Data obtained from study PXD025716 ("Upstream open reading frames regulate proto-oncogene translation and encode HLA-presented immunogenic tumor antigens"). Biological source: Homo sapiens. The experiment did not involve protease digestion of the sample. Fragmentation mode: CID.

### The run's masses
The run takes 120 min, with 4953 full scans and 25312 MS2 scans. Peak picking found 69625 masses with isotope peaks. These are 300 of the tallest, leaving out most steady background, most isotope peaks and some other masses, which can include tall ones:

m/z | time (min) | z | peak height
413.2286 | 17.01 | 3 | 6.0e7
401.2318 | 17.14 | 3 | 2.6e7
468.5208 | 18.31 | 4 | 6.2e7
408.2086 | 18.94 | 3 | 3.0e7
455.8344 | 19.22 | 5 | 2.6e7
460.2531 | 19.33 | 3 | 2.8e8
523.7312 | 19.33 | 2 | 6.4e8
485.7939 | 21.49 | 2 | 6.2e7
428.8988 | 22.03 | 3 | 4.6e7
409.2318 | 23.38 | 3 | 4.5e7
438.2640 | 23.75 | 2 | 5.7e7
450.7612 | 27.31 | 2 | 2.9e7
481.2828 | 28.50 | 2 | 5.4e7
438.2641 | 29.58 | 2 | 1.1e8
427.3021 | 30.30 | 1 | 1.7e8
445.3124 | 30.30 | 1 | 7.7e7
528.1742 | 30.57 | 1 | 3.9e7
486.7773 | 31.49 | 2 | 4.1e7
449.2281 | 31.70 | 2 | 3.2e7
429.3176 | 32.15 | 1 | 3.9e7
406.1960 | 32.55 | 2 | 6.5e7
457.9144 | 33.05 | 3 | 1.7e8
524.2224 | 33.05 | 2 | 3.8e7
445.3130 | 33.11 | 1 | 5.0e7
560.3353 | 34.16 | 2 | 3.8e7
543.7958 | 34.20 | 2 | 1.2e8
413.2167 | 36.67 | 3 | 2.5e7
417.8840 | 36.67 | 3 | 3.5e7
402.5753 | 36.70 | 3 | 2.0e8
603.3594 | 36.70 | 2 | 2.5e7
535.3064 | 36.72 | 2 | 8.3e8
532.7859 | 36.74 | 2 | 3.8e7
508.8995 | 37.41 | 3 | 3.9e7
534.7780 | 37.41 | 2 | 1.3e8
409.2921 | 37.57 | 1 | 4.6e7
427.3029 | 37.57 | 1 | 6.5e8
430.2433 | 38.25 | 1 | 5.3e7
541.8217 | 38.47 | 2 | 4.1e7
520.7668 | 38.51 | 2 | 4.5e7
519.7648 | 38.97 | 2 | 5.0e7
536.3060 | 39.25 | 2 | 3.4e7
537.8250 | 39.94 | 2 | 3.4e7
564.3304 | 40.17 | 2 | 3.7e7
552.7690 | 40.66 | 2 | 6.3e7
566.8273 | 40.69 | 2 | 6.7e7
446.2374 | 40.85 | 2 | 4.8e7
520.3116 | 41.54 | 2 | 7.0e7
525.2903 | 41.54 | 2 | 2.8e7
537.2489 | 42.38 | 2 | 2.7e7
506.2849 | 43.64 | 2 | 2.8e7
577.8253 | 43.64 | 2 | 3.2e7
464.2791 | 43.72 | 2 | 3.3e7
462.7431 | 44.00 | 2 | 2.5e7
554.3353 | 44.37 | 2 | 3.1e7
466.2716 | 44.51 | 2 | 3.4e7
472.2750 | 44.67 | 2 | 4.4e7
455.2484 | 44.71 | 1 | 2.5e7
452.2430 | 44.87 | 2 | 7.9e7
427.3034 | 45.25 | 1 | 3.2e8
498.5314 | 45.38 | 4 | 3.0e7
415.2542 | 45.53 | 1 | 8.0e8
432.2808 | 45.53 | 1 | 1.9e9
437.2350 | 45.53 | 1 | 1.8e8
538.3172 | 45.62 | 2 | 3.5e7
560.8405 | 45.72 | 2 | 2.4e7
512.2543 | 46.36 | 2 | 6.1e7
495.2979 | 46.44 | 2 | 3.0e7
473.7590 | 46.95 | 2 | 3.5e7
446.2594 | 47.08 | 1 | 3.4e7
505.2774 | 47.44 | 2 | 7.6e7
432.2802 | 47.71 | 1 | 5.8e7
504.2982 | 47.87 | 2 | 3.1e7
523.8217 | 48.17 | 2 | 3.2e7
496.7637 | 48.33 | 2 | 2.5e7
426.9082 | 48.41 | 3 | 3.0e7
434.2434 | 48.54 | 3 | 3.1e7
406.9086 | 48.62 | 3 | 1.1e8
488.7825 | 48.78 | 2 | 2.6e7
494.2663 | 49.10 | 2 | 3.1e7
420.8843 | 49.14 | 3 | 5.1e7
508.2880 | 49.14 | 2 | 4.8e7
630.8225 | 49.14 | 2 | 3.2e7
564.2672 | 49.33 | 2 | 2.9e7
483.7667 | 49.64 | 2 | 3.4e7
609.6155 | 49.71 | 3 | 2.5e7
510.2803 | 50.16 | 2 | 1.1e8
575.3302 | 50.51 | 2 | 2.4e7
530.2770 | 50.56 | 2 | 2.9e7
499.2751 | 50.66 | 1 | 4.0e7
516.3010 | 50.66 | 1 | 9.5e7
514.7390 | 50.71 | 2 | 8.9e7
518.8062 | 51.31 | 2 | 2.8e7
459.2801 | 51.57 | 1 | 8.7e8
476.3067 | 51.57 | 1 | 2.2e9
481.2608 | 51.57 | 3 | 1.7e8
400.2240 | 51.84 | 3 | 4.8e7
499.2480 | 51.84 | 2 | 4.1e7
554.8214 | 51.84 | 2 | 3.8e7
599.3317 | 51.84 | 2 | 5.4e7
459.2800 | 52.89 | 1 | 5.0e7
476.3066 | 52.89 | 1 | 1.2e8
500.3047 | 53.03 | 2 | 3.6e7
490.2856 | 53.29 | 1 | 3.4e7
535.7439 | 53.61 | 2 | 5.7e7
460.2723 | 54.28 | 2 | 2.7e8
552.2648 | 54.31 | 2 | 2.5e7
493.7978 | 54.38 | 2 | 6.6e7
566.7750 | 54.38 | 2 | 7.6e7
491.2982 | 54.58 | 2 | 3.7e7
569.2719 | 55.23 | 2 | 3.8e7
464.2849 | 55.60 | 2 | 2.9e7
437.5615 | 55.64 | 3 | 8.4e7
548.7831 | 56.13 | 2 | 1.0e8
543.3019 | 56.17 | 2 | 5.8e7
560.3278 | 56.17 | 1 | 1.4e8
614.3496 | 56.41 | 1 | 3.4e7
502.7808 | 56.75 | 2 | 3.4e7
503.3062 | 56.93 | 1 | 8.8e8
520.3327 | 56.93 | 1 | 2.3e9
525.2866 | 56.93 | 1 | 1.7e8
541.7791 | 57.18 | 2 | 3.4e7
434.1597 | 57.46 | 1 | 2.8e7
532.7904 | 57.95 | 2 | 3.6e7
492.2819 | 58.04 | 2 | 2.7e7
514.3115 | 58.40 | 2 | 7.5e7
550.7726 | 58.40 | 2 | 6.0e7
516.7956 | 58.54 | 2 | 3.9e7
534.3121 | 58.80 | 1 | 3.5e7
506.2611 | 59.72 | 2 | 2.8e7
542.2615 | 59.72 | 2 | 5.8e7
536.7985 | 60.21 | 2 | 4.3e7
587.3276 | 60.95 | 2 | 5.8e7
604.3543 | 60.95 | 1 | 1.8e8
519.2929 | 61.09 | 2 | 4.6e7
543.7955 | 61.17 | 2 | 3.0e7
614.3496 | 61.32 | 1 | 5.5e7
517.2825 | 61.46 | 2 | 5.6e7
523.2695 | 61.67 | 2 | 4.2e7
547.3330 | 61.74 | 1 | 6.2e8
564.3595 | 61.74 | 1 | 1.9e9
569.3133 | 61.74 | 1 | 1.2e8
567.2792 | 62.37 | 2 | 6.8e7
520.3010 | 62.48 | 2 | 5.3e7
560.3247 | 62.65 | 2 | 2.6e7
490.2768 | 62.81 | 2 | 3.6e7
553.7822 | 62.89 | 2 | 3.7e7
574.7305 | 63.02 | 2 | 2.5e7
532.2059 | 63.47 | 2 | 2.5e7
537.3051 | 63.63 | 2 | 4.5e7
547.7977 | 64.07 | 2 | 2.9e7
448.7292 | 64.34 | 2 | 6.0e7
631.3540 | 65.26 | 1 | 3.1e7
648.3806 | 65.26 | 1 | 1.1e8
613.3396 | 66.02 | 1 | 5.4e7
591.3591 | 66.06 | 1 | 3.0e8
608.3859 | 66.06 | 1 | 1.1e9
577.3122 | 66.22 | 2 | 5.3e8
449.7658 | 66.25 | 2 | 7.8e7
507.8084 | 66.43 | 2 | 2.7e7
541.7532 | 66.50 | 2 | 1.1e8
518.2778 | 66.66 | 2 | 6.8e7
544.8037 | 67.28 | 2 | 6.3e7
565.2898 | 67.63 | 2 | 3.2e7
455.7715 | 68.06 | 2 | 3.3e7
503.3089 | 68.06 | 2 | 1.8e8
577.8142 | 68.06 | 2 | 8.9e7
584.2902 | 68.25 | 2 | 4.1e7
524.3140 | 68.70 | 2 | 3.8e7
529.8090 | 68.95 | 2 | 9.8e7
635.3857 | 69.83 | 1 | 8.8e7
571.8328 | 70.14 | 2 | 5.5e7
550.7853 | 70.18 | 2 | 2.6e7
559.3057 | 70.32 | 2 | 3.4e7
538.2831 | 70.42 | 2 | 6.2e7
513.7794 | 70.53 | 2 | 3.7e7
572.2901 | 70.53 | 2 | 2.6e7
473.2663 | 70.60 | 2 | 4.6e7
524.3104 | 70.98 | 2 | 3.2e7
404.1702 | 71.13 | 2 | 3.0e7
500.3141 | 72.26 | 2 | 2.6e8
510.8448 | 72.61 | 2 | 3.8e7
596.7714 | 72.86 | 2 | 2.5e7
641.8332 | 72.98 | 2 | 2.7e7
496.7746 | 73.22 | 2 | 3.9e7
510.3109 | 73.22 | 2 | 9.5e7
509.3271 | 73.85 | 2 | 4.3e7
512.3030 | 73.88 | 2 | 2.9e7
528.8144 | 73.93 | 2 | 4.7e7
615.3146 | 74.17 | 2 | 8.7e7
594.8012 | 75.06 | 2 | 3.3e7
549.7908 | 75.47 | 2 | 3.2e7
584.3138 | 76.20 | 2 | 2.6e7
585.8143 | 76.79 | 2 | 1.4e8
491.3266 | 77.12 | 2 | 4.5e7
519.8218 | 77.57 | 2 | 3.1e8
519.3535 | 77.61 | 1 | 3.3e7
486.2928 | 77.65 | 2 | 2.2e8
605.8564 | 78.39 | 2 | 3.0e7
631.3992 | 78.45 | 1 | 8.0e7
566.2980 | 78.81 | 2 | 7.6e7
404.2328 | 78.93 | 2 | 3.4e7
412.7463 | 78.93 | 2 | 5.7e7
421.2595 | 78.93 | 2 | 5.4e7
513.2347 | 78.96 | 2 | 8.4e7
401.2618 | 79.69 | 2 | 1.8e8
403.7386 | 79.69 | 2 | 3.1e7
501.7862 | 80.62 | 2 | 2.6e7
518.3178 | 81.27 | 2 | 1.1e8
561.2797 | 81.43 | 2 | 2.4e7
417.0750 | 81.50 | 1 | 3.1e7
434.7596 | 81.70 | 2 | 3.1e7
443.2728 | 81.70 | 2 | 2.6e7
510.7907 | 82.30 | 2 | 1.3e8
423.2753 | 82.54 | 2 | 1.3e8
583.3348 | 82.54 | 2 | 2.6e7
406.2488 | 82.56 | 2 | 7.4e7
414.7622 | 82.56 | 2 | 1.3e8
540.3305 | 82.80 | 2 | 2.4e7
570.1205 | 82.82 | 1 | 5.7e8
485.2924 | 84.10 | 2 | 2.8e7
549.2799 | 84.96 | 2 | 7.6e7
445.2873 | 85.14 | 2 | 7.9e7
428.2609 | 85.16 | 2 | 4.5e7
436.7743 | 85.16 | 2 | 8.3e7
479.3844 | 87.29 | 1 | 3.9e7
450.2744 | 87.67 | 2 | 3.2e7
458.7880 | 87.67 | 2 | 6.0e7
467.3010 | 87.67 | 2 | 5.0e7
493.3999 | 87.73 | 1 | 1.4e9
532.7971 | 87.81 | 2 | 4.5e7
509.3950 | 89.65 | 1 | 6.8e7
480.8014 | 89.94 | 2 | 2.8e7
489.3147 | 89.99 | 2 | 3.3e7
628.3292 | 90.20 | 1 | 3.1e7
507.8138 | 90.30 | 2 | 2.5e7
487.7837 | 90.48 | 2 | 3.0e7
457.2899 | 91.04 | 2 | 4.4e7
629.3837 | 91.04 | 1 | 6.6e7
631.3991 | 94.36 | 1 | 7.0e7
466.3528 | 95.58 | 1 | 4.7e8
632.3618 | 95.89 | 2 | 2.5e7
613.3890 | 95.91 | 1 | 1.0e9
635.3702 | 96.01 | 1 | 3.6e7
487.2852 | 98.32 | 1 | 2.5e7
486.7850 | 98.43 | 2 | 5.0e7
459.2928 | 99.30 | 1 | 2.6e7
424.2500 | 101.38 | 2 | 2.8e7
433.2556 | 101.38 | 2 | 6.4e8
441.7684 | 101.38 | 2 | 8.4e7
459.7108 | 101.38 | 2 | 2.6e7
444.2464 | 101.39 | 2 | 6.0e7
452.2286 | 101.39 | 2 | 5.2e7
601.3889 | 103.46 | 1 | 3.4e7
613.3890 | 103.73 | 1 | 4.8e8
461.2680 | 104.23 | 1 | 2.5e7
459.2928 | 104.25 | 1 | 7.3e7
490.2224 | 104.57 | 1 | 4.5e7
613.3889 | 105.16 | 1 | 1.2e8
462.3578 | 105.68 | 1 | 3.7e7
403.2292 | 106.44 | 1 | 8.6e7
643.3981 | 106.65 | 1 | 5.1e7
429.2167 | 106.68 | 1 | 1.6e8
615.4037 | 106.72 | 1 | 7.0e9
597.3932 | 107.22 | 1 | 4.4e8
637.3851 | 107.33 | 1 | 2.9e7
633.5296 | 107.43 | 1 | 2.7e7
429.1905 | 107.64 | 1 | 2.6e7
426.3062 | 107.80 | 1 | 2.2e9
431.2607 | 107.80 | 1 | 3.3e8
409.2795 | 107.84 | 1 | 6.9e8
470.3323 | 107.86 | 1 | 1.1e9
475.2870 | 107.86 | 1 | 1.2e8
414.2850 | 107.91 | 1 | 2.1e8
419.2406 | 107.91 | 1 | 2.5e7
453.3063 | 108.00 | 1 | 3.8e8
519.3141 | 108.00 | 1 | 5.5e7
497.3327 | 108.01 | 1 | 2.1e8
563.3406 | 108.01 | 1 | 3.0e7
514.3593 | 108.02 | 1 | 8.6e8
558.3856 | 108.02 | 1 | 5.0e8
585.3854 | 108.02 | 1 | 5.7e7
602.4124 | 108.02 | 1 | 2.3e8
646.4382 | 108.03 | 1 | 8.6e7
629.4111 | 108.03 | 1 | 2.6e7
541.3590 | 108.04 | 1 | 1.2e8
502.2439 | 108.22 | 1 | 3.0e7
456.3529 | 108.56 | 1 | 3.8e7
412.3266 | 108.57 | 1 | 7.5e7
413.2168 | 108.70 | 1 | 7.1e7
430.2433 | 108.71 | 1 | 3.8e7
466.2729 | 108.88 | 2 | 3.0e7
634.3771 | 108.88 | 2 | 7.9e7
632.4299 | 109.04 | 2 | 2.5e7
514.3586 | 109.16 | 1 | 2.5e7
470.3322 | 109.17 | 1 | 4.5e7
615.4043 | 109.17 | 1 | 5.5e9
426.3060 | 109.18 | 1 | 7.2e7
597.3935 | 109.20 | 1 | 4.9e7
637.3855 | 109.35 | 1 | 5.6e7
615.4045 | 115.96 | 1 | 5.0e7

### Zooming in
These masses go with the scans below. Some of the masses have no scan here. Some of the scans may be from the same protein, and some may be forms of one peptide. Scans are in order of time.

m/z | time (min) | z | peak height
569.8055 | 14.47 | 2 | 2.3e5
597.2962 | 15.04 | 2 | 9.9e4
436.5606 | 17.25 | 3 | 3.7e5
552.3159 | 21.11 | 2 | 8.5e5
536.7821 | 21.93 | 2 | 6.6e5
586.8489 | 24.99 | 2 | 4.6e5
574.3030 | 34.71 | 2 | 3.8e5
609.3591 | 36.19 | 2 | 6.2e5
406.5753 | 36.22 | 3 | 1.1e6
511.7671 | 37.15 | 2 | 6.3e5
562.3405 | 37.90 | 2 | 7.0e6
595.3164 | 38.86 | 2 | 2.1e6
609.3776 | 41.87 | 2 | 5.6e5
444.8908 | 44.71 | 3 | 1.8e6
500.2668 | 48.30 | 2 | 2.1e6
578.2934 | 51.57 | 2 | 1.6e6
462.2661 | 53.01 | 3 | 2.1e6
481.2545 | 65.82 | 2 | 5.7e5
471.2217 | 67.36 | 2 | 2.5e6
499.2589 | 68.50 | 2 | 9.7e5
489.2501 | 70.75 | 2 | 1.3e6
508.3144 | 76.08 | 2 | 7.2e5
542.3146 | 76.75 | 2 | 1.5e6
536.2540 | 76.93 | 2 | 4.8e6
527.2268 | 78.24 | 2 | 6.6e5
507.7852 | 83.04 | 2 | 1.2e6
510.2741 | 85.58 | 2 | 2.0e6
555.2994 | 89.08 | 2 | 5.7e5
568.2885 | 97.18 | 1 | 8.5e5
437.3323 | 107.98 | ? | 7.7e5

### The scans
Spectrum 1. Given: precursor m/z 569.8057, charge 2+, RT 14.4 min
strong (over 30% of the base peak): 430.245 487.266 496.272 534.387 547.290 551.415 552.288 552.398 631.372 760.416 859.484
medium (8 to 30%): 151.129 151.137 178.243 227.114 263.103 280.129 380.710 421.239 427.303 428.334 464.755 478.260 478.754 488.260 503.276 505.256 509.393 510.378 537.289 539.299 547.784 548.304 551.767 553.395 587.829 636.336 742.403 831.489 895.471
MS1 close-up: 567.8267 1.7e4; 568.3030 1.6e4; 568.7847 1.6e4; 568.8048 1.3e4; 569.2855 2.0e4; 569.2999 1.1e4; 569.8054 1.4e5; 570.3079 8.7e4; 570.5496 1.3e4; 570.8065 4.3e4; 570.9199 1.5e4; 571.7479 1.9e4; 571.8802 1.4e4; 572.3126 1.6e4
Fragment assignments: {"y(2) +NF": 280.129, "y(5) +KEV": 636.336, "y(7) +MK": 895.471, "b(4)": 503.276, "b(5) +K": 631.372, "b(6) +E": 760.416, "b(6)(2+)": 380.710, "b(7) +V": 859.484, "b(7)(2+)": 430.245, "b(8)(2+) +N": 487.266, "y(2)-17": 263.103, "b(2)-17": 227.114, "b(6)-18": 742.403, "b(7)-18(2+)": 421.239, "b(8)-18(2+)": 478.260, "b(8)-17(2+)": 478.754, "a(7)": 831.489}
Candidate: SRMKKEVNF, 0.99

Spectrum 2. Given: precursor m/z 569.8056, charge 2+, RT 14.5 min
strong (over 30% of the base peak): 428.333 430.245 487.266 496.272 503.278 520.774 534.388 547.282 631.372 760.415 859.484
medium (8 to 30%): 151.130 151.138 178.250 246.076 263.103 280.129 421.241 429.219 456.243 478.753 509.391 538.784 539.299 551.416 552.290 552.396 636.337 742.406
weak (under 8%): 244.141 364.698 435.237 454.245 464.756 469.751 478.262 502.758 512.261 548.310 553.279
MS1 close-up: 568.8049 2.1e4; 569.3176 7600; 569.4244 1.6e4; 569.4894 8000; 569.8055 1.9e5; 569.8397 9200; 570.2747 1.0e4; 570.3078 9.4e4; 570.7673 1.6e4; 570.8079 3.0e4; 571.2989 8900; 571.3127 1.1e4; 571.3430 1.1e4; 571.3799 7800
Same precursor as scan 1 and at about the same time. Recurring here: scan 1's b(4), b(5), b(6), b(7), b(7)(2+), b(8)(2+), y(2) and y(5).
Fragment assignments: {"y(2) +NF": 280.129, "y(5) +KEV": 636.337, "b(2) +SR": 244.141, "b(4) +MK": 503.278, "b(5) +K": 631.372, "b(6) +E": 760.415, "b(7) +V": 859.484, "b(7)(2+)": 430.245, "b(8)(2+) +N": 487.266, "y(2)-17": 263.103, "b(6)-18": 742.406, "b(7)-18(2+)": 421.241, "b(8)-18(2+)": 478.262, "b(8)-17(2+)": 478.753}
Candidate: SRMKKEVNF, 0.99

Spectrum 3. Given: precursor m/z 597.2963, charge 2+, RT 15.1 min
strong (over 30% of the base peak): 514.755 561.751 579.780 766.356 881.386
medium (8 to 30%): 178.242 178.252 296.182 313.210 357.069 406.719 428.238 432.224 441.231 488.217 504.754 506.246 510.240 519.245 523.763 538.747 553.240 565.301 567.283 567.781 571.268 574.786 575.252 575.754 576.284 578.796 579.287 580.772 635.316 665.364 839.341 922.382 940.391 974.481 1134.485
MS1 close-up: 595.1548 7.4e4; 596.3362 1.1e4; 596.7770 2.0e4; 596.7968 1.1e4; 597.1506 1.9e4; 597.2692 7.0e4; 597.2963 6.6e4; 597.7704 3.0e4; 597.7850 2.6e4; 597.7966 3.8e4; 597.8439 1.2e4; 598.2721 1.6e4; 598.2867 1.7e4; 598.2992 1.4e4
Fragment assignments: {"y(5)": 635.316, "y(6) +M": 766.356, "y(7) +D": 881.386, "y(8)(2+) +R": 519.245, "b(2) +RR": 313.210, "b(3) +D": 428.238, "b(6)(2+) +MPR": 406.719, "b(8)(2+) +SE": 514.755, "y(8)-18(2+)": 510.240, "b(2)-17": 296.182, "b(7)-18(2+)": 441.231, "b(8)-17(2+)": 506.246}
Candidate: RRDMPRSEF, 0.99

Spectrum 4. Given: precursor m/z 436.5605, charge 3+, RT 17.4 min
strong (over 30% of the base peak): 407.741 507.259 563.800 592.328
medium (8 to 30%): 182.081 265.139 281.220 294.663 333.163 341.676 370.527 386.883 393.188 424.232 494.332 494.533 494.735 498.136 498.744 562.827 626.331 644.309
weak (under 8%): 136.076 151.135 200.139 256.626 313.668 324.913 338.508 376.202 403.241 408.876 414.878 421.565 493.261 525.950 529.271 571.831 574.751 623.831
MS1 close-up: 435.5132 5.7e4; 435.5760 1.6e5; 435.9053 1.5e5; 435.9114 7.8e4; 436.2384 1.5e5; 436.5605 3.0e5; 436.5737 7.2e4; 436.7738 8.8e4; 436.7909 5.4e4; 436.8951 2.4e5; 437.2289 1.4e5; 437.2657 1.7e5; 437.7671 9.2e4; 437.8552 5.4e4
Fragment assignments: {"y(1) +Y": 182.081, "y(4) +PHI": 529.271, "y(4)(2+)": 265.139, "y(5) +P": 626.331, "y(5)(2+)": 313.668, "b(5)(2+)": 341.676, "b(8)(2+) +PPH": 507.259, "b(9)(2+) +I": 563.800, "b(5)-17(2+)": 333.163, "b(8)-17(2+)": 498.744, "imm. Y": 136.076}
Candidate: KRHEMPPHIY, 0.90

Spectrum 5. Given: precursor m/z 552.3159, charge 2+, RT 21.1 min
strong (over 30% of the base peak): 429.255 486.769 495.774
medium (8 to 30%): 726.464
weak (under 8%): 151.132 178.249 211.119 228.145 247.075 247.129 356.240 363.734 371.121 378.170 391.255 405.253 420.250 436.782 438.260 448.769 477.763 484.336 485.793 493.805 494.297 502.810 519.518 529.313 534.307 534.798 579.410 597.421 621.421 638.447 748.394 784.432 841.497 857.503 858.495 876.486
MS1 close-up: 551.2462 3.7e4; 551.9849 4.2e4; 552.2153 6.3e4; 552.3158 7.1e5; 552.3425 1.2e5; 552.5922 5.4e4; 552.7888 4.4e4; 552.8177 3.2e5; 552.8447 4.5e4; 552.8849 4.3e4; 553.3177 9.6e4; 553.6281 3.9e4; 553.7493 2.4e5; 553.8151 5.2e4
Fragment assignments: {"y(2) +DL": 247.129, "y(3) +M": 378.170, "y(6) +KLE": 748.394, "y(7) +K": 876.486, "b(2) +AR": 228.145, "b(3) +K": 356.240, "b(4) +K": 484.336, "b(5) +L": 597.421, "b(6) +E": 726.464, "b(6)(2+)": 363.734, "b(7) +M": 857.503, "b(7)(2+)": 429.255, "b(8)(2+) +D": 486.769, "b(2)-17": 211.119, "b(5)-18": 579.410, "b(7)-18(2+)": 420.250, "b(8)-18(2+)": 477.763, "int. MD": 247.075}
Candidate: ARKKLEMDL, 0.99

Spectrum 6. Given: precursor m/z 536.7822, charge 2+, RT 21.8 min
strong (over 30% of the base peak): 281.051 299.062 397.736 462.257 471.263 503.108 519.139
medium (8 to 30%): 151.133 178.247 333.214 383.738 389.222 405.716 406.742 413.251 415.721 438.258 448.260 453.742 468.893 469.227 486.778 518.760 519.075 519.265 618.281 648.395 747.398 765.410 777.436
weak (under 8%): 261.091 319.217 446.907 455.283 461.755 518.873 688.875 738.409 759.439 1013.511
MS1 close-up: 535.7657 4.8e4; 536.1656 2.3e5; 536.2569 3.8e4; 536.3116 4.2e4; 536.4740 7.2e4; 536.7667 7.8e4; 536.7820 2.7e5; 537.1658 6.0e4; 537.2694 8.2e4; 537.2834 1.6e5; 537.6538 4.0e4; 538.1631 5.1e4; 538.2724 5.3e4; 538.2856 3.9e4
Fragment assignments: {"y(5)": 618.281, "b(4)": 455.283, "b(6)(2+) +PL": 333.214, "b(7)(2+) +E": 397.736, "b(8)(2+) +E": 462.257, "y(2)-18": 261.091, "b(4)-17": 438.258, "b(6)-17": 648.395, "b(7)-17": 777.436, "b(7)-17(2+)": 389.222, "b(8)-17(2+)": 453.742, "int. PLEE": 469.227}
Candidate: RRAAPLEEM, 0.99

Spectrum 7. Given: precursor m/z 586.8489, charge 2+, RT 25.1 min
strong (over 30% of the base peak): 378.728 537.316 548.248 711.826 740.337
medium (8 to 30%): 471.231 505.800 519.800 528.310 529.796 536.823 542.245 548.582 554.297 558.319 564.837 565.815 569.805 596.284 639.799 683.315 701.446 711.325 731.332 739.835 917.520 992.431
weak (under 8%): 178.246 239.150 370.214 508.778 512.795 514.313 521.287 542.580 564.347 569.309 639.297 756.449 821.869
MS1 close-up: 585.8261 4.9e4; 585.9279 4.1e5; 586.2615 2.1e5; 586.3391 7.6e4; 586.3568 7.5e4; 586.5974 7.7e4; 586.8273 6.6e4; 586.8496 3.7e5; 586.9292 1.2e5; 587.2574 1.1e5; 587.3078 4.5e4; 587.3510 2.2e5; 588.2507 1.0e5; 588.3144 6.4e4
Fragment assignments: {"y(7)": 917.520, "y(8)(2+) +R": 537.316, "b(6)": 756.449, "b(6)(2+)": 378.728, "b(8)(2+) +WL": 528.310, "b(2)-17": 239.150, "b(6)-17(2+)": 370.214, "b(8)-17(2+)": 519.800}
Candidate: VRTKRDWLV, 0.99

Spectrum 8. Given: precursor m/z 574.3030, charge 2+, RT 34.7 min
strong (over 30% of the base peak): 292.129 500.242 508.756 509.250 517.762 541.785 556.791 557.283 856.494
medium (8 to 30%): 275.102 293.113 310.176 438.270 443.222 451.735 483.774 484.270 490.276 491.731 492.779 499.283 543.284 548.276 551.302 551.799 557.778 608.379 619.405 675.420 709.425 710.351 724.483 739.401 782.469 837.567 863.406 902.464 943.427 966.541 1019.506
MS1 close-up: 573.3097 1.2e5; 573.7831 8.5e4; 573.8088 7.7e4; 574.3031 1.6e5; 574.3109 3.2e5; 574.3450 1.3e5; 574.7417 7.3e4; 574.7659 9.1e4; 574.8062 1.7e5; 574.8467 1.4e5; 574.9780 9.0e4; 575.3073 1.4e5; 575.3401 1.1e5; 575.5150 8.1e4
Fragment assignments: {"y(7)": 863.406, "y(8) +R": 1019.506, "b(6)": 739.401, "b(7) +Y": 902.464, "b(7)(2+)": 451.735, "b(8)(2+) +N": 508.756, "b(7)-17(2+)": 443.222, "b(8)-17(2+)": 500.242}
Candidate: KRWGPNYNL, 0.99
Further peaks fit a co-eluting peptide: YQFTGIKKY (2+, m/z 574.31): b(2) 292.129, y(2) 310.176, y(3) 438.270, y(5) 608.379, y(6) 709.425, b(6) 710.351, y(7) 856.494, b(8) 966.541

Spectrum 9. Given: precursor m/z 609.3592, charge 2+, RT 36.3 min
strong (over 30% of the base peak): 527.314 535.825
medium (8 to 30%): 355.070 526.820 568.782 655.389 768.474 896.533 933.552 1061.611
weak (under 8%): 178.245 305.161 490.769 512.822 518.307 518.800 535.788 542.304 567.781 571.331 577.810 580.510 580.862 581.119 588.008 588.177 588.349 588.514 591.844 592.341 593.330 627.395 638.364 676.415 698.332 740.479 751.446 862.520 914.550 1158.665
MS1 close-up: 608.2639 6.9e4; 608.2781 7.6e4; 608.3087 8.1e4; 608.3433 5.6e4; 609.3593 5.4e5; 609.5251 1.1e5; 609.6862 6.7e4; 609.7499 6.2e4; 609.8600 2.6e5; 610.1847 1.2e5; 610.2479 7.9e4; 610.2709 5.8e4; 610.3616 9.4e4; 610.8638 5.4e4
Fragment assignments: {"y(5)": 676.415, "y(7) +SV": 862.520, "y(8) +A": 933.552, "y(9) +Q": 1061.611, "b(5)": 542.304, "b(6) +I": 655.389, "b(7) +I": 768.474, "b(8) +Q": 896.533, "b(9)(2+) +R": 526.820, "y(2)-17": 305.161, "b(6)-17": 638.364, "b(7)-17": 751.446, "b(9)-17(2+)": 518.307, "a(6)": 627.395, "a(7)": 740.479}
Candidate: RQASVIIQRF, 0.99

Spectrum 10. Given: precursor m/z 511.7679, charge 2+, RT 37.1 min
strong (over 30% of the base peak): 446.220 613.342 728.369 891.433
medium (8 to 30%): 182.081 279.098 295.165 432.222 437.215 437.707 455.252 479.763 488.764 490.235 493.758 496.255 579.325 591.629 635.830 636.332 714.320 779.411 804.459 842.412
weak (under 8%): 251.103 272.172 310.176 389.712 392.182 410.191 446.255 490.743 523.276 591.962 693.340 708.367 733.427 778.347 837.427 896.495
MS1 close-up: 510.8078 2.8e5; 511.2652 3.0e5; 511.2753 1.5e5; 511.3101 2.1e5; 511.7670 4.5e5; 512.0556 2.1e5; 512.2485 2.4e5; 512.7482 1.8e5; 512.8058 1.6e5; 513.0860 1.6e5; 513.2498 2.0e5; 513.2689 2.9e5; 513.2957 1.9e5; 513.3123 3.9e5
Fragment assignments: {"y(2) +YL": 295.165, "y(3) +D": 410.191, "y(4) +I": 523.276, "b(6)": 613.342, "b(7) +D": 728.369, "b(8) +Y": 891.433, "b(8)(2+)": 446.220, "y(3)-18": 392.182, "b(8)-18(2+)": 437.215, "b(8)-17(2+)": 437.707, "int. DY-28": 251.103, "int. DY": 279.098}
Candidate: GRTGQIDYL, 0.99
Further peaks fit a co-eluting peptide: GEANGVWKY (2+, m/z 512.25): y(1) 182.081, y(2) 310.176, y(3) 496.255, b(7) 714.320, y(7) 837.427, b(8) 842.412

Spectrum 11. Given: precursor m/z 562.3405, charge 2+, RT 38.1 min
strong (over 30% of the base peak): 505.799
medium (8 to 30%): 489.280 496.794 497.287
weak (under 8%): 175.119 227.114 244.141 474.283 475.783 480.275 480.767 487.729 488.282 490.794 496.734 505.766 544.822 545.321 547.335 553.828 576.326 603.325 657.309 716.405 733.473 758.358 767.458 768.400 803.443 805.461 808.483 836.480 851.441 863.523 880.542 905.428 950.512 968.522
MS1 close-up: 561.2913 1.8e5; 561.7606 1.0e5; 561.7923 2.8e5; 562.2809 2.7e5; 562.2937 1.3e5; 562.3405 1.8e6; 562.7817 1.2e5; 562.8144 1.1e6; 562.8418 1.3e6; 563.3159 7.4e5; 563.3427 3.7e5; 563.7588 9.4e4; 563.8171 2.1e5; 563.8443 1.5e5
Fragment assignments: {"y(6)": 733.473, "y(7) +F": 880.542, "b(2) +SR": 244.141, "b(5) +FGK": 576.326, "b(7) +FI": 836.480, "b(8)(2+) +R": 496.794, "y(7)-17": 863.523, "b(2)-17": 227.114, "b(8)-17(2+)": 488.282, "a(7)": 808.483, "prec-17(2+)": 553.828}
Candidate: SRFGKFIRI, 0.99
Further peaks fit a co-eluting peptide: RYSPVLSRF (2+, m/z 562.81): b(5) 603.325, b(6) 716.405, b(7) 803.443, y(7) 805.461, y(8) 968.522

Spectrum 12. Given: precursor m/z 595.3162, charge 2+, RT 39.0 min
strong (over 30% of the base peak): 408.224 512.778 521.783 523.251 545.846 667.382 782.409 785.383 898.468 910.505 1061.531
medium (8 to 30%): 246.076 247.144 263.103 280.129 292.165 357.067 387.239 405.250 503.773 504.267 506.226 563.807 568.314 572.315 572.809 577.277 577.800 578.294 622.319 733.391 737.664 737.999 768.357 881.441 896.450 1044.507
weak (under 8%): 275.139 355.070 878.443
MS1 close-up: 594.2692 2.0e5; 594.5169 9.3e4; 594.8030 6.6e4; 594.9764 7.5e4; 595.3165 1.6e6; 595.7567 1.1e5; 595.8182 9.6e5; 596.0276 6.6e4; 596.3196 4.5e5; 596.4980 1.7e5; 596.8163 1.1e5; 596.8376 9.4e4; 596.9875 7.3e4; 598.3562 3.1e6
Fragment assignments: {"y(2) +NF": 280.129, "y(3) +K": 408.224, "y(4) +D": 523.251, "y(5) +V": 622.319, "y(6) +Y": 785.383, "y(7) +L": 898.468, "y(8) +Y": 1061.531, "b(2) +KY": 292.165, "b(3) +L": 405.250, "b(4) +Y": 568.314, "b(5) +V": 667.382, "b(6) +D": 782.409, "b(7) +K": 910.505, "b(8)(2+) +N": 512.778, "y(2)-17": 263.103, "y(4)-17": 506.226, "y(6)-17": 768.357, "y(7)-17": 881.441, "y(8)-17": 1044.507, "b(2)-17": 275.139, "b(3)-18": 387.239, "b(8)-18(2+)": 503.773, "b(8)-17(2+)": 504.267}
Candidate: KYLYVDKNF, 0.99

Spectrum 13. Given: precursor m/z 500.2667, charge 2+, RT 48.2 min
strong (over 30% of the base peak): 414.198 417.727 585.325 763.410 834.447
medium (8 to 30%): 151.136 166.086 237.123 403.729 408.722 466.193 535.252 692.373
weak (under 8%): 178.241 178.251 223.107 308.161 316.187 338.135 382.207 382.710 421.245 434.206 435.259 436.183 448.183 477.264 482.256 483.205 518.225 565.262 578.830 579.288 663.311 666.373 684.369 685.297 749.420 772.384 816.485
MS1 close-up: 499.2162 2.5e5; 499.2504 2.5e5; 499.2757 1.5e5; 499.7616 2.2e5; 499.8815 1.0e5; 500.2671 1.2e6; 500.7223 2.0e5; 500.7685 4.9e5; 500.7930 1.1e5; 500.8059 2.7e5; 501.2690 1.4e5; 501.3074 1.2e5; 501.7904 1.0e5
Fragment assignments: {"y(1) +F": 166.086, "y(2) +A": 237.123, "y(3) +A": 308.161, "y(4) +L": 421.245, "y(7) +TSY": 772.384, "b(5)": 579.288, "b(6) +L": 692.373, "b(7) +A": 763.410, "b(7)(2+)": 382.207, "b(8) +A": 834.447, "b(8)(2+)": 417.727, "b(8)-18(2+)": 408.722}
Candidate: ARTSYLAAF, 0.99

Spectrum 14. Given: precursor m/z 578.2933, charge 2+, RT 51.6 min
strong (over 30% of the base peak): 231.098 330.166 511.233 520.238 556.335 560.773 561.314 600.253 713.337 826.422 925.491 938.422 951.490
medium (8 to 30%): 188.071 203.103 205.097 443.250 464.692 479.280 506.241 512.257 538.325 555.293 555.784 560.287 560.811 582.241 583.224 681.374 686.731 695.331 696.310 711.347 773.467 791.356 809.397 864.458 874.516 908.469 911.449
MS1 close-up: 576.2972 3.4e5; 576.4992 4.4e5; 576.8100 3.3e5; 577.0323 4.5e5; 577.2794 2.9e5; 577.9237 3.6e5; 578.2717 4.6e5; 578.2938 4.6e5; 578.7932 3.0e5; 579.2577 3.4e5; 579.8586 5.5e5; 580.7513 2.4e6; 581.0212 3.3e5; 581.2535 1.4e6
Fragment assignments: {"y(1) +W": 205.097, "y(5)": 600.253, "y(6) +L": 713.337, "y(7) +L": 826.422, "y(8) +V": 925.491, "b(2) +TE": 231.098, "b(3) +V": 330.166, "b(4) +L": 443.250, "b(5) +L": 556.335, "b(8) +GHN": 864.458, "b(9) +S": 951.490, "y(5)-18": 582.241, "y(5)-17": 583.224, "y(6)-18": 695.331, "y(6)-17": 696.310, "y(7)-17": 809.397, "y(8)-17": 908.469, "b(5)-18": 538.325, "a(2)": 203.103}
Candidate: TEVLLGHNSW, 0.99

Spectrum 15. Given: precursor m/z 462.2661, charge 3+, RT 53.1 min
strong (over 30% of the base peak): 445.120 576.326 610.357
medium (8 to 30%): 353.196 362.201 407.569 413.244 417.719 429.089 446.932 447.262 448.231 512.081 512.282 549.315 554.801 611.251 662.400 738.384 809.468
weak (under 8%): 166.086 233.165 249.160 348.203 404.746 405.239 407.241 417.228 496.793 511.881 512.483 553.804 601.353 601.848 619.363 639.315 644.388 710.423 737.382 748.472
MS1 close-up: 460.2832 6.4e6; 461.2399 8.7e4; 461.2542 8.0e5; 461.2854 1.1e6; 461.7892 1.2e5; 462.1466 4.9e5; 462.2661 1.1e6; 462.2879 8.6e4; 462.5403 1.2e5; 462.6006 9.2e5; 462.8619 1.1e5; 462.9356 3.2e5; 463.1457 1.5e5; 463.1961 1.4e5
Fragment assignments: {"y(1) +F": 166.086, "y(4) +RIN": 549.315, "y(5) +I": 662.400, "y(6) +F": 809.468, "y(6)(2+)": 405.239, "b(4)": 448.231, "b(5) +K": 576.326, "b(6)(2+) +F": 362.201, "b(8)(2+) +IR": 496.793, "b(10)(2+) +IN": 610.357, "b(6)-18(2+)": 353.196, "b(10)-18(2+)": 601.353, "b(10)-17(2+)": 601.848}
Candidate: SRFGKFIRINF, 0.99

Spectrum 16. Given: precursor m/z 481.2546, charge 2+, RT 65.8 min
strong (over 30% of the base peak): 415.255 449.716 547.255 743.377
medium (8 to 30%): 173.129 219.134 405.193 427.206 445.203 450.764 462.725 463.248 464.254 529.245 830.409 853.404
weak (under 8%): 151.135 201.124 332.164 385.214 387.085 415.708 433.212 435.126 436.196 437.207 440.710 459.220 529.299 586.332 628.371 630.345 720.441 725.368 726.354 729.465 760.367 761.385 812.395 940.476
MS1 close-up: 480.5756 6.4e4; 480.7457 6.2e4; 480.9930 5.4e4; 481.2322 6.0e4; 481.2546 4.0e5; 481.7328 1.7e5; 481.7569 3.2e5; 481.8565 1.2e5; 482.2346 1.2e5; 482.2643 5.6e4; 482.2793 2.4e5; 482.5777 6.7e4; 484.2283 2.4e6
Fragment assignments: {"y(2) +SI": 219.134, "y(4) +PV": 415.255, "y(5) +N": 529.299, "y(6) +T": 630.345, "y(7) +M": 761.385, "b(2) +SL": 201.124, "b(3) +M": 332.164, "b(4) +T": 433.212, "b(5) +N": 547.255, "b(7) +PV": 743.377, "b(8) +S": 830.409, "b(5)-18": 529.245, "b(7)-18": 725.368, "b(7)-17": 726.354, "b(8)-18": 812.395, "a(2)": 173.129}
Candidate: SLMTNPVSI, 0.99

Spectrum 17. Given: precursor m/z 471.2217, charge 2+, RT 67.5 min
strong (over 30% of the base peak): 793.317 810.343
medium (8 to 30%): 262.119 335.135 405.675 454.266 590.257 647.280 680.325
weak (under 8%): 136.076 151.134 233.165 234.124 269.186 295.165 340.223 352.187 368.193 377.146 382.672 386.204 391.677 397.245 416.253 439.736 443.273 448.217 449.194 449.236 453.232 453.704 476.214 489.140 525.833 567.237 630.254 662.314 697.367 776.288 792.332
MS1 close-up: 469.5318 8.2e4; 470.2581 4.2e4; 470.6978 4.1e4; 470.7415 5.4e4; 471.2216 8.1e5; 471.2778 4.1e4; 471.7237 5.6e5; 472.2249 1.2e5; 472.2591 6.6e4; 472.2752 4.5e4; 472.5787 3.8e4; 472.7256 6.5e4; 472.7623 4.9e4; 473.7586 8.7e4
Fragment assignments: {"y(2) +YI": 295.165, "y(3) +G": 352.187, "y(6) +DVN": 680.325, "b(2) +NF": 262.119, "b(3) +D": 377.146, "b(4) +V": 476.214, "b(5) +N": 590.257, "b(6) +G": 647.280, "b(7) +Y": 810.343, "y(4)-18": 448.217, "y(6)-18": 662.314, "b(6)-17": 630.254, "b(7)-18": 792.332, "b(7)-17": 793.317, "a(2)": 234.124, "int. NGY": 335.135, "imm. Y": 136.076}
Candidate: NFDVNGYI, 0.98

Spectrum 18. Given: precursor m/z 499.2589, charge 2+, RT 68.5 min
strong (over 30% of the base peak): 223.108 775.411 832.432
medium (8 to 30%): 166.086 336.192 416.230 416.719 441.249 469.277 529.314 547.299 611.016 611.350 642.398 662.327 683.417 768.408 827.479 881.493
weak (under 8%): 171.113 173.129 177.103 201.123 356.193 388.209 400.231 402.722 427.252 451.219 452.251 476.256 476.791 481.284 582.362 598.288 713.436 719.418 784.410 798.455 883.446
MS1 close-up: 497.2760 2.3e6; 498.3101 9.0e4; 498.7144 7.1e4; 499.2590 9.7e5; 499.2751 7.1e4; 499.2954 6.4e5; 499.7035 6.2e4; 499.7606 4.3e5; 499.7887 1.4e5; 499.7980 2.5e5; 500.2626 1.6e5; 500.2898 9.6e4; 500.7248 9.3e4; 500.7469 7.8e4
Fragment assignments: {"y(1) +F": 166.086, "y(2) +G": 223.108, "y(3) +I": 336.192, "y(4) +D": 451.219, "y(5) +F": 598.288, "b(4)": 400.231, "b(5) +F": 547.299, "b(6) +D": 662.327, "b(7) +I": 775.411, "b(7)(2+)": 388.209, "b(8) +G": 832.432, "b(8)(2+)": 416.719}
Candidate: GRSVFDIGF, 0.99
Further peaks fit a co-eluting peptide: VANAIIHLF (2+, m/z 499.30): b(2) 171.113, b(4) 356.193, y(3) 416.230, b(5) 469.277, y(4) 529.314, b(6) 582.362, y(5) 642.398, y(6) 713.436, b(7) 719.418, y(7) 827.479

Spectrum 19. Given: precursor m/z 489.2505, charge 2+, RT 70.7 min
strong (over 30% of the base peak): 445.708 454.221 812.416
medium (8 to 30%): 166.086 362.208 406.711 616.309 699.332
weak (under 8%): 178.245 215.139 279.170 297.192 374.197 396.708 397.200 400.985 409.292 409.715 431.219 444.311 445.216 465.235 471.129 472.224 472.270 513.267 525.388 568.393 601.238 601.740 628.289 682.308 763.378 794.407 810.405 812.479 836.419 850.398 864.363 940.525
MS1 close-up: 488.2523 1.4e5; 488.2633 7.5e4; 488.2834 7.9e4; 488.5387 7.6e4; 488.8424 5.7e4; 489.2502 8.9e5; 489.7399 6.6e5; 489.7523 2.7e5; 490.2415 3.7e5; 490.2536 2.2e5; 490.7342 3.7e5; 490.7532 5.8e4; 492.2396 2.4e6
Fragment assignments: {"y(1) +F": 166.086, "y(2) +I": 279.170, "y(4) +DA": 465.235, "b(5)": 513.267, "b(6) +D": 628.289, "b(7) +A": 699.332, "b(8) +I": 812.416, "b(7)-17": 682.308, "b(8)-18": 794.407}
Candidate: VQGDIDAIF, 0.85; alternatively VGIQDEGIF, 0.10; alternatively VLDQGGEIF, 0.05
The evidence is split between these peptides.

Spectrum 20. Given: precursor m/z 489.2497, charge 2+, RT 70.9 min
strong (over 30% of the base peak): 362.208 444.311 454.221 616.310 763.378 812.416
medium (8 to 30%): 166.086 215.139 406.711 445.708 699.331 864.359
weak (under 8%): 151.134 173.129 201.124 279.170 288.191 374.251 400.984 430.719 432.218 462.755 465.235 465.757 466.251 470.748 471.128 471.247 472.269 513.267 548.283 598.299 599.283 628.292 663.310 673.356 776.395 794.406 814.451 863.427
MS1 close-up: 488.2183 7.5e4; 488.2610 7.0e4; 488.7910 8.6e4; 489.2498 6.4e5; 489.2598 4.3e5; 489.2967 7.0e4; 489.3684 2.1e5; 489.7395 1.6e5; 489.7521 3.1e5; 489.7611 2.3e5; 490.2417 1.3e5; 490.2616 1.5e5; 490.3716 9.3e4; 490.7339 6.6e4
The same precursor as scan 19 and at about the same time. The peaks in common include scan 19's b(5), b(6), b(7), b(8), y(1), y(2) and y(4).
Fragment assignments: {"y(1) +F": 166.086, "y(2) +I": 279.170, "y(4) +DA": 465.235, "b(5)": 513.267, "b(6) +D": 628.292, "b(7) +A": 699.331, "b(8) +I": 812.416, "b(8)-18": 794.406}
Candidate: VQGDIDAIF, 0.80; alternatively VGIQDEGIF, 0.10
The evidence is split between these peptides.

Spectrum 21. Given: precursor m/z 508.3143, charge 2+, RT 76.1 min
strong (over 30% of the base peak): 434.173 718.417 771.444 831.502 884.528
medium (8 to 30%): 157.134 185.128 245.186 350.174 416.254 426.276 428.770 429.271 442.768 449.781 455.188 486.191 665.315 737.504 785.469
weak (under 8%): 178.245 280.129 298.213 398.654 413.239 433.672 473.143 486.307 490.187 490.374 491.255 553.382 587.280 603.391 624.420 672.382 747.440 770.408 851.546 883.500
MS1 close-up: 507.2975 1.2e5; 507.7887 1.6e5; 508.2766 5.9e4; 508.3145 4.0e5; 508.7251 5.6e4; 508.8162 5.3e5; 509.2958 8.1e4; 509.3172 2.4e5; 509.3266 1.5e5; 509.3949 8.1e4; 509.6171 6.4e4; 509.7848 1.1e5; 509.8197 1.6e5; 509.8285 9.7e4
Fragment assignments: {"y(2) +LL": 245.186, "y(5) +KMV": 603.391, "y(6) +D": 718.417, "y(7) +L": 831.502, "y(7)(2+)": 416.254, "b(2) +AL": 185.128, "b(3) +L": 298.213, "b(4) +D": 413.239, "b(6) +KM": 672.382, "b(7) +V": 771.444, "b(8) +L": 884.528, "b(8)(2+)": 442.768, "a(2)": 157.134}
Candidate: ALLDKMVLL, 0.99
Further peaks fit a co-eluting peptide: IRLGLALNF (2+, m/z 508.82): y(2) 280.129, b(5) 553.382, b(6) 624.420, b(7) 737.504, y(7) 747.440, b(8) 851.546

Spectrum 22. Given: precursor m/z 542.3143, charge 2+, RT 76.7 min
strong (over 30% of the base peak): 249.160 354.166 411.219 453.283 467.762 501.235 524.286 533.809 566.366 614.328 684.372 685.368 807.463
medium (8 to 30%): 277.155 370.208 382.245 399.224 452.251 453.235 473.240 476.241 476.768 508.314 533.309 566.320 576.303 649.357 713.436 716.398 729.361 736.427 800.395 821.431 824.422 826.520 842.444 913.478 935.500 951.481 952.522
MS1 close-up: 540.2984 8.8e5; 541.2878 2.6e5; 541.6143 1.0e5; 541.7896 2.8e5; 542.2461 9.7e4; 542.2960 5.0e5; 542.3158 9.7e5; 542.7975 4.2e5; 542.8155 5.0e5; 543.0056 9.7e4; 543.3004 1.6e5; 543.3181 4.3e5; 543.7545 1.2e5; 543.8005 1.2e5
Fragment assignments: {"y(3) +HIL": 382.245, "y(4) +A": 453.283, "y(5) +L": 566.366, "y(6) +F": 713.436, "y(7) +L": 826.520, "b(8)": 952.522, "b(8)(2+)": 476.768, "b(3)-17": 354.166, "b(4)-17": 501.235, "b(6)-18": 684.372, "b(7)-18": 821.431, "b(7)-18(2+)": 411.219, "b(8)-17": 935.500, "b(8)-18(2+)": 467.762, "prec-18(2+)": 533.309}
Candidate: QELFLAHIL, 0.99
Further peaks fit a co-eluting peptide: YLADIFTKL (2+, m/z 542.31): b(2) 277.155, y(4) 508.314, b(5) 576.303, y(6) 736.427, y(7) 807.463, b(7) 824.422

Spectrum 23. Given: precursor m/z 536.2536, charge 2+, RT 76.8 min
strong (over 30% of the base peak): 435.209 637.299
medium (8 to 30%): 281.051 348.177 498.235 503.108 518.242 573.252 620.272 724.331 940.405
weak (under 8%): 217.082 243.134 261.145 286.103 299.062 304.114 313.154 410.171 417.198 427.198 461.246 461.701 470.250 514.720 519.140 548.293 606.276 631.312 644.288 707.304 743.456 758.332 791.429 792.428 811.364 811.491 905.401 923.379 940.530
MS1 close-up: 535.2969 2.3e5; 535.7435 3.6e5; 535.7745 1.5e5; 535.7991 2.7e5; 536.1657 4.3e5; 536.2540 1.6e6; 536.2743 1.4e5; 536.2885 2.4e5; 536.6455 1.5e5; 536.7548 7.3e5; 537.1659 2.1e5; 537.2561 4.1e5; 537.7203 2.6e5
Fragment assignments: {"y(2) +EL": 261.145, "y(3) +S": 348.177, "y(4) +S": 435.209, "y(5) +I": 548.293, "b(3) +FFD": 410.171, "b(5) +NI": 637.299, "b(6) +S": 724.331, "b(7) +S": 811.364, "b(8) +E": 940.405, "y(2)-18": 243.134, "y(4)-18": 417.198, "b(5)-17": 620.272, "b(6)-17": 707.304, "b(8)-17": 923.379, "int. SE": 217.082, "int. SSE-18": 286.103, "int. SSE": 304.114}
Candidate: FFDNISSEL, 0.99
Further peaks fit a co-eluting peptide: TENDIANFF (2+, m/z 535.74): y(2) 313.154, y(3) 427.198, y(4) 498.235, b(5) 573.252, b(6) 644.288, b(7) 758.332, b(8) 905.401

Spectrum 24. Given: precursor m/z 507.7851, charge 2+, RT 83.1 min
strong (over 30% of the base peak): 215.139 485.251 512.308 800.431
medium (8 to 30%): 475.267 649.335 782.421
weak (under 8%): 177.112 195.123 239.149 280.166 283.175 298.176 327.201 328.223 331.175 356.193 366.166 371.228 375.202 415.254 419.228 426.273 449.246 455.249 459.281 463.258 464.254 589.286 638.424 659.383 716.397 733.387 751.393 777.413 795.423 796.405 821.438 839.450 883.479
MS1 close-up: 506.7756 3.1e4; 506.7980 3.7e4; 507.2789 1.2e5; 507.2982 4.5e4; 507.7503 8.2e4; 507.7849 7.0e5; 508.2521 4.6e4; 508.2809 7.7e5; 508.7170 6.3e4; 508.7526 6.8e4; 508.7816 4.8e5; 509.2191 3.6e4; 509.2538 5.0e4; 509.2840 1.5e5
Fragment assignments: {"y(2) +PV": 215.139, "y(3) +I": 328.223, "y(4) +S": 415.254, "y(5) +P": 512.308, "y(6) +F": 659.383, "y(7) +G": 716.397, "b(5)": 356.193, "b(9)": 800.431, "b(6)-18": 485.251, "b(9)-18": 782.421, "int. PSI-18": 280.166, "int. PSI": 298.176}
Candidate: GLGAGFPSIPV, 0.99

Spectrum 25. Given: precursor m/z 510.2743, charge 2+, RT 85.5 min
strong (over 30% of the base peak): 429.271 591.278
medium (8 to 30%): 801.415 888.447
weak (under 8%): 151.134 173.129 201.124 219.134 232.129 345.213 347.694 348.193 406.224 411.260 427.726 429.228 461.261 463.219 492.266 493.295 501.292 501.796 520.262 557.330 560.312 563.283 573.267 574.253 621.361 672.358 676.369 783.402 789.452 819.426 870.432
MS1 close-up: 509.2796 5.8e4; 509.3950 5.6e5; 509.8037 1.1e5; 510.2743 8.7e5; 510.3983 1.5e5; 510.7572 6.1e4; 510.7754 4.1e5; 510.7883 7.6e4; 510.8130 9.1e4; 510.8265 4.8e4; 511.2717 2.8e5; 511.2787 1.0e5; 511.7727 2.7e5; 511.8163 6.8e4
Fragment assignments: {"y(2) +SI": 219.134, "y(4) +PL": 429.271, "y(5) +Q": 557.330, "y(6) +D": 672.358, "y(7) +F": 819.426, "b(2) +SL": 201.124, "b(3) +F": 348.193, "b(4) +D": 463.219, "b(5) +Q": 591.278, "b(7) +PL": 801.415, "b(8) +S": 888.447, "y(4)-18": 411.260, "b(5)-18": 573.267, "b(5)-17": 574.253, "b(7)-18": 783.402, "b(8)-18": 870.432, "a(2)": 173.129, "a(5)": 563.283}
Candidate: SLFDQPLSI, 0.99

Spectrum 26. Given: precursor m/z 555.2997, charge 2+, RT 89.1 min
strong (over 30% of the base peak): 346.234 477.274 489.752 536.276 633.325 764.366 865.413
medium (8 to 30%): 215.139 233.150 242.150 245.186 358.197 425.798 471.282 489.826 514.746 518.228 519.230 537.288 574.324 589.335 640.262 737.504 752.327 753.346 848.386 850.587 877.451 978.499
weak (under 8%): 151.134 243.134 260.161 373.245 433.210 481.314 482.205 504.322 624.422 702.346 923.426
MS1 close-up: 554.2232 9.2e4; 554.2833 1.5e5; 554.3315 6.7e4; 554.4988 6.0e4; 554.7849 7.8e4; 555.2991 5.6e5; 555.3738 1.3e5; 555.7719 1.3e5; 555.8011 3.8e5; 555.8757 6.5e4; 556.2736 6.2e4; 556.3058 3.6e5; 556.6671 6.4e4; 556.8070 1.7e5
Fragment assignments: {"y(2) +TL": 233.150, "y(3) +L": 346.234, "y(4) +M": 477.274, "b(5)": 633.325, "b(6) +M": 764.366, "b(7) +L": 877.451, "b(8) +T": 978.499, "y(2)-18": 215.139, "y(7)-18": 865.413, "int. LQ": 242.150}
Candidate: LLQDYMLTL, 0.95

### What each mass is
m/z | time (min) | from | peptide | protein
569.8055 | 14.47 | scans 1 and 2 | SRMKKEVNF | KNL1
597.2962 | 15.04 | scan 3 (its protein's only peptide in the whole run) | RRDMPRSEF | MIA3 (rests on one peptide)
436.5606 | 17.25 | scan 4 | KRHEMPPHIY | MYH9 (or a close relative)
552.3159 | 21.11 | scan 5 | ARKKLEMDL | MYH9
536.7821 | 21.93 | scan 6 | RRAAPLEEM | MCL1
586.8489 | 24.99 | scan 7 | VRTKRDWLV | MCL1
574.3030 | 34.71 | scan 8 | KRWGPNYNL | KNL1
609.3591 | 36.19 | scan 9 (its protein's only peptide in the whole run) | RQASVIIQRF | MYO9A (rests on one peptide)
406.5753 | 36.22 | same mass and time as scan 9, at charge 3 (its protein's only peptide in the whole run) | RQASVIIQRF | MYO9A (rests on one peptide)
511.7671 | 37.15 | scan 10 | GRTGQIDYL | APAF1
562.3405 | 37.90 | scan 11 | SRFGKFIRI | MYH9 (or a close relative)
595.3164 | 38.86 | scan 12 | KYLYVDKNF | MYH9
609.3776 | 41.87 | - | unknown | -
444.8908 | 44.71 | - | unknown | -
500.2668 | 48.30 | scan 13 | ARTSYLAAF | TMEM259
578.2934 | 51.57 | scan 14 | TEVLLGHNSW | GP5
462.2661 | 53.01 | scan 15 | SRFGKFIRINF | MYH9 (or a close relative)
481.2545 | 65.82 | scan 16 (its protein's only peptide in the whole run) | SLMTNPVSI | TRIM38 (rests on one peptide)
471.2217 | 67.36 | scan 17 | NFDVNGYI | MYH9
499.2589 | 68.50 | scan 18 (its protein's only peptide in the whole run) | GRSVFDIGF | BCDIN3D (rests on one peptide)
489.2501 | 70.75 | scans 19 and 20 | VQGDIDAIF | EIF4H
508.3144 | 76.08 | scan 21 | ALLDKMVLL | GP5
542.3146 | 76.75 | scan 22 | QELFLAHIL | PARP1
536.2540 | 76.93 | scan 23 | FFDNISSEL | LSM14B
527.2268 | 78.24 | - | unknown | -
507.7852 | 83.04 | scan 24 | GLGAGFPSIPV | LSM14B
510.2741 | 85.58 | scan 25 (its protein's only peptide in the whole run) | SLFDQPLSI | TAGAP (rests on one peptide)
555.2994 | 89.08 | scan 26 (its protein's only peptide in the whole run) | LLQDYMLTL | CCM2 (rests on one peptide)
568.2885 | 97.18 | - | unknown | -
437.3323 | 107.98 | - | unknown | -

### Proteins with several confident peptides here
- Scans 1, 2 and 8: 2 peptides of Outer kinetochore KNL1 complex subunit KNL1 (KNL1, Q8NG31). These scans cover residues 219-227 and 2247-2255 of its 2342 residues.
- Scans 4, 5, 11, 12, 15 and 17: 6 peptides of Myosin-9 (MYH9, P35579). These scans cover residues 8-16, 142-151, 233-249 and 1611-1619 of its 1960 residues. 3 of the peptides could also come from a close relative.
- Scans 6 and 7: 2 peptides of Induced myeloid leukemia cell differentiation protein Mcl-1 (MCL1, Q07820). These scans cover residues 103-111 and 299-307 of its 350 residues.
- Scans 14 and 21: 2 peptides of Platelet glycoprotein V (GP5, P40197). These scans cover residues 116-124 and 414-423 of its 560 residues.
- Scans 23 and 24: 2 peptides of Protein LSM14 homolog B (LSM14B, Q9BX40). These scans cover residues 141-151 and 318-326 of its 385 residues.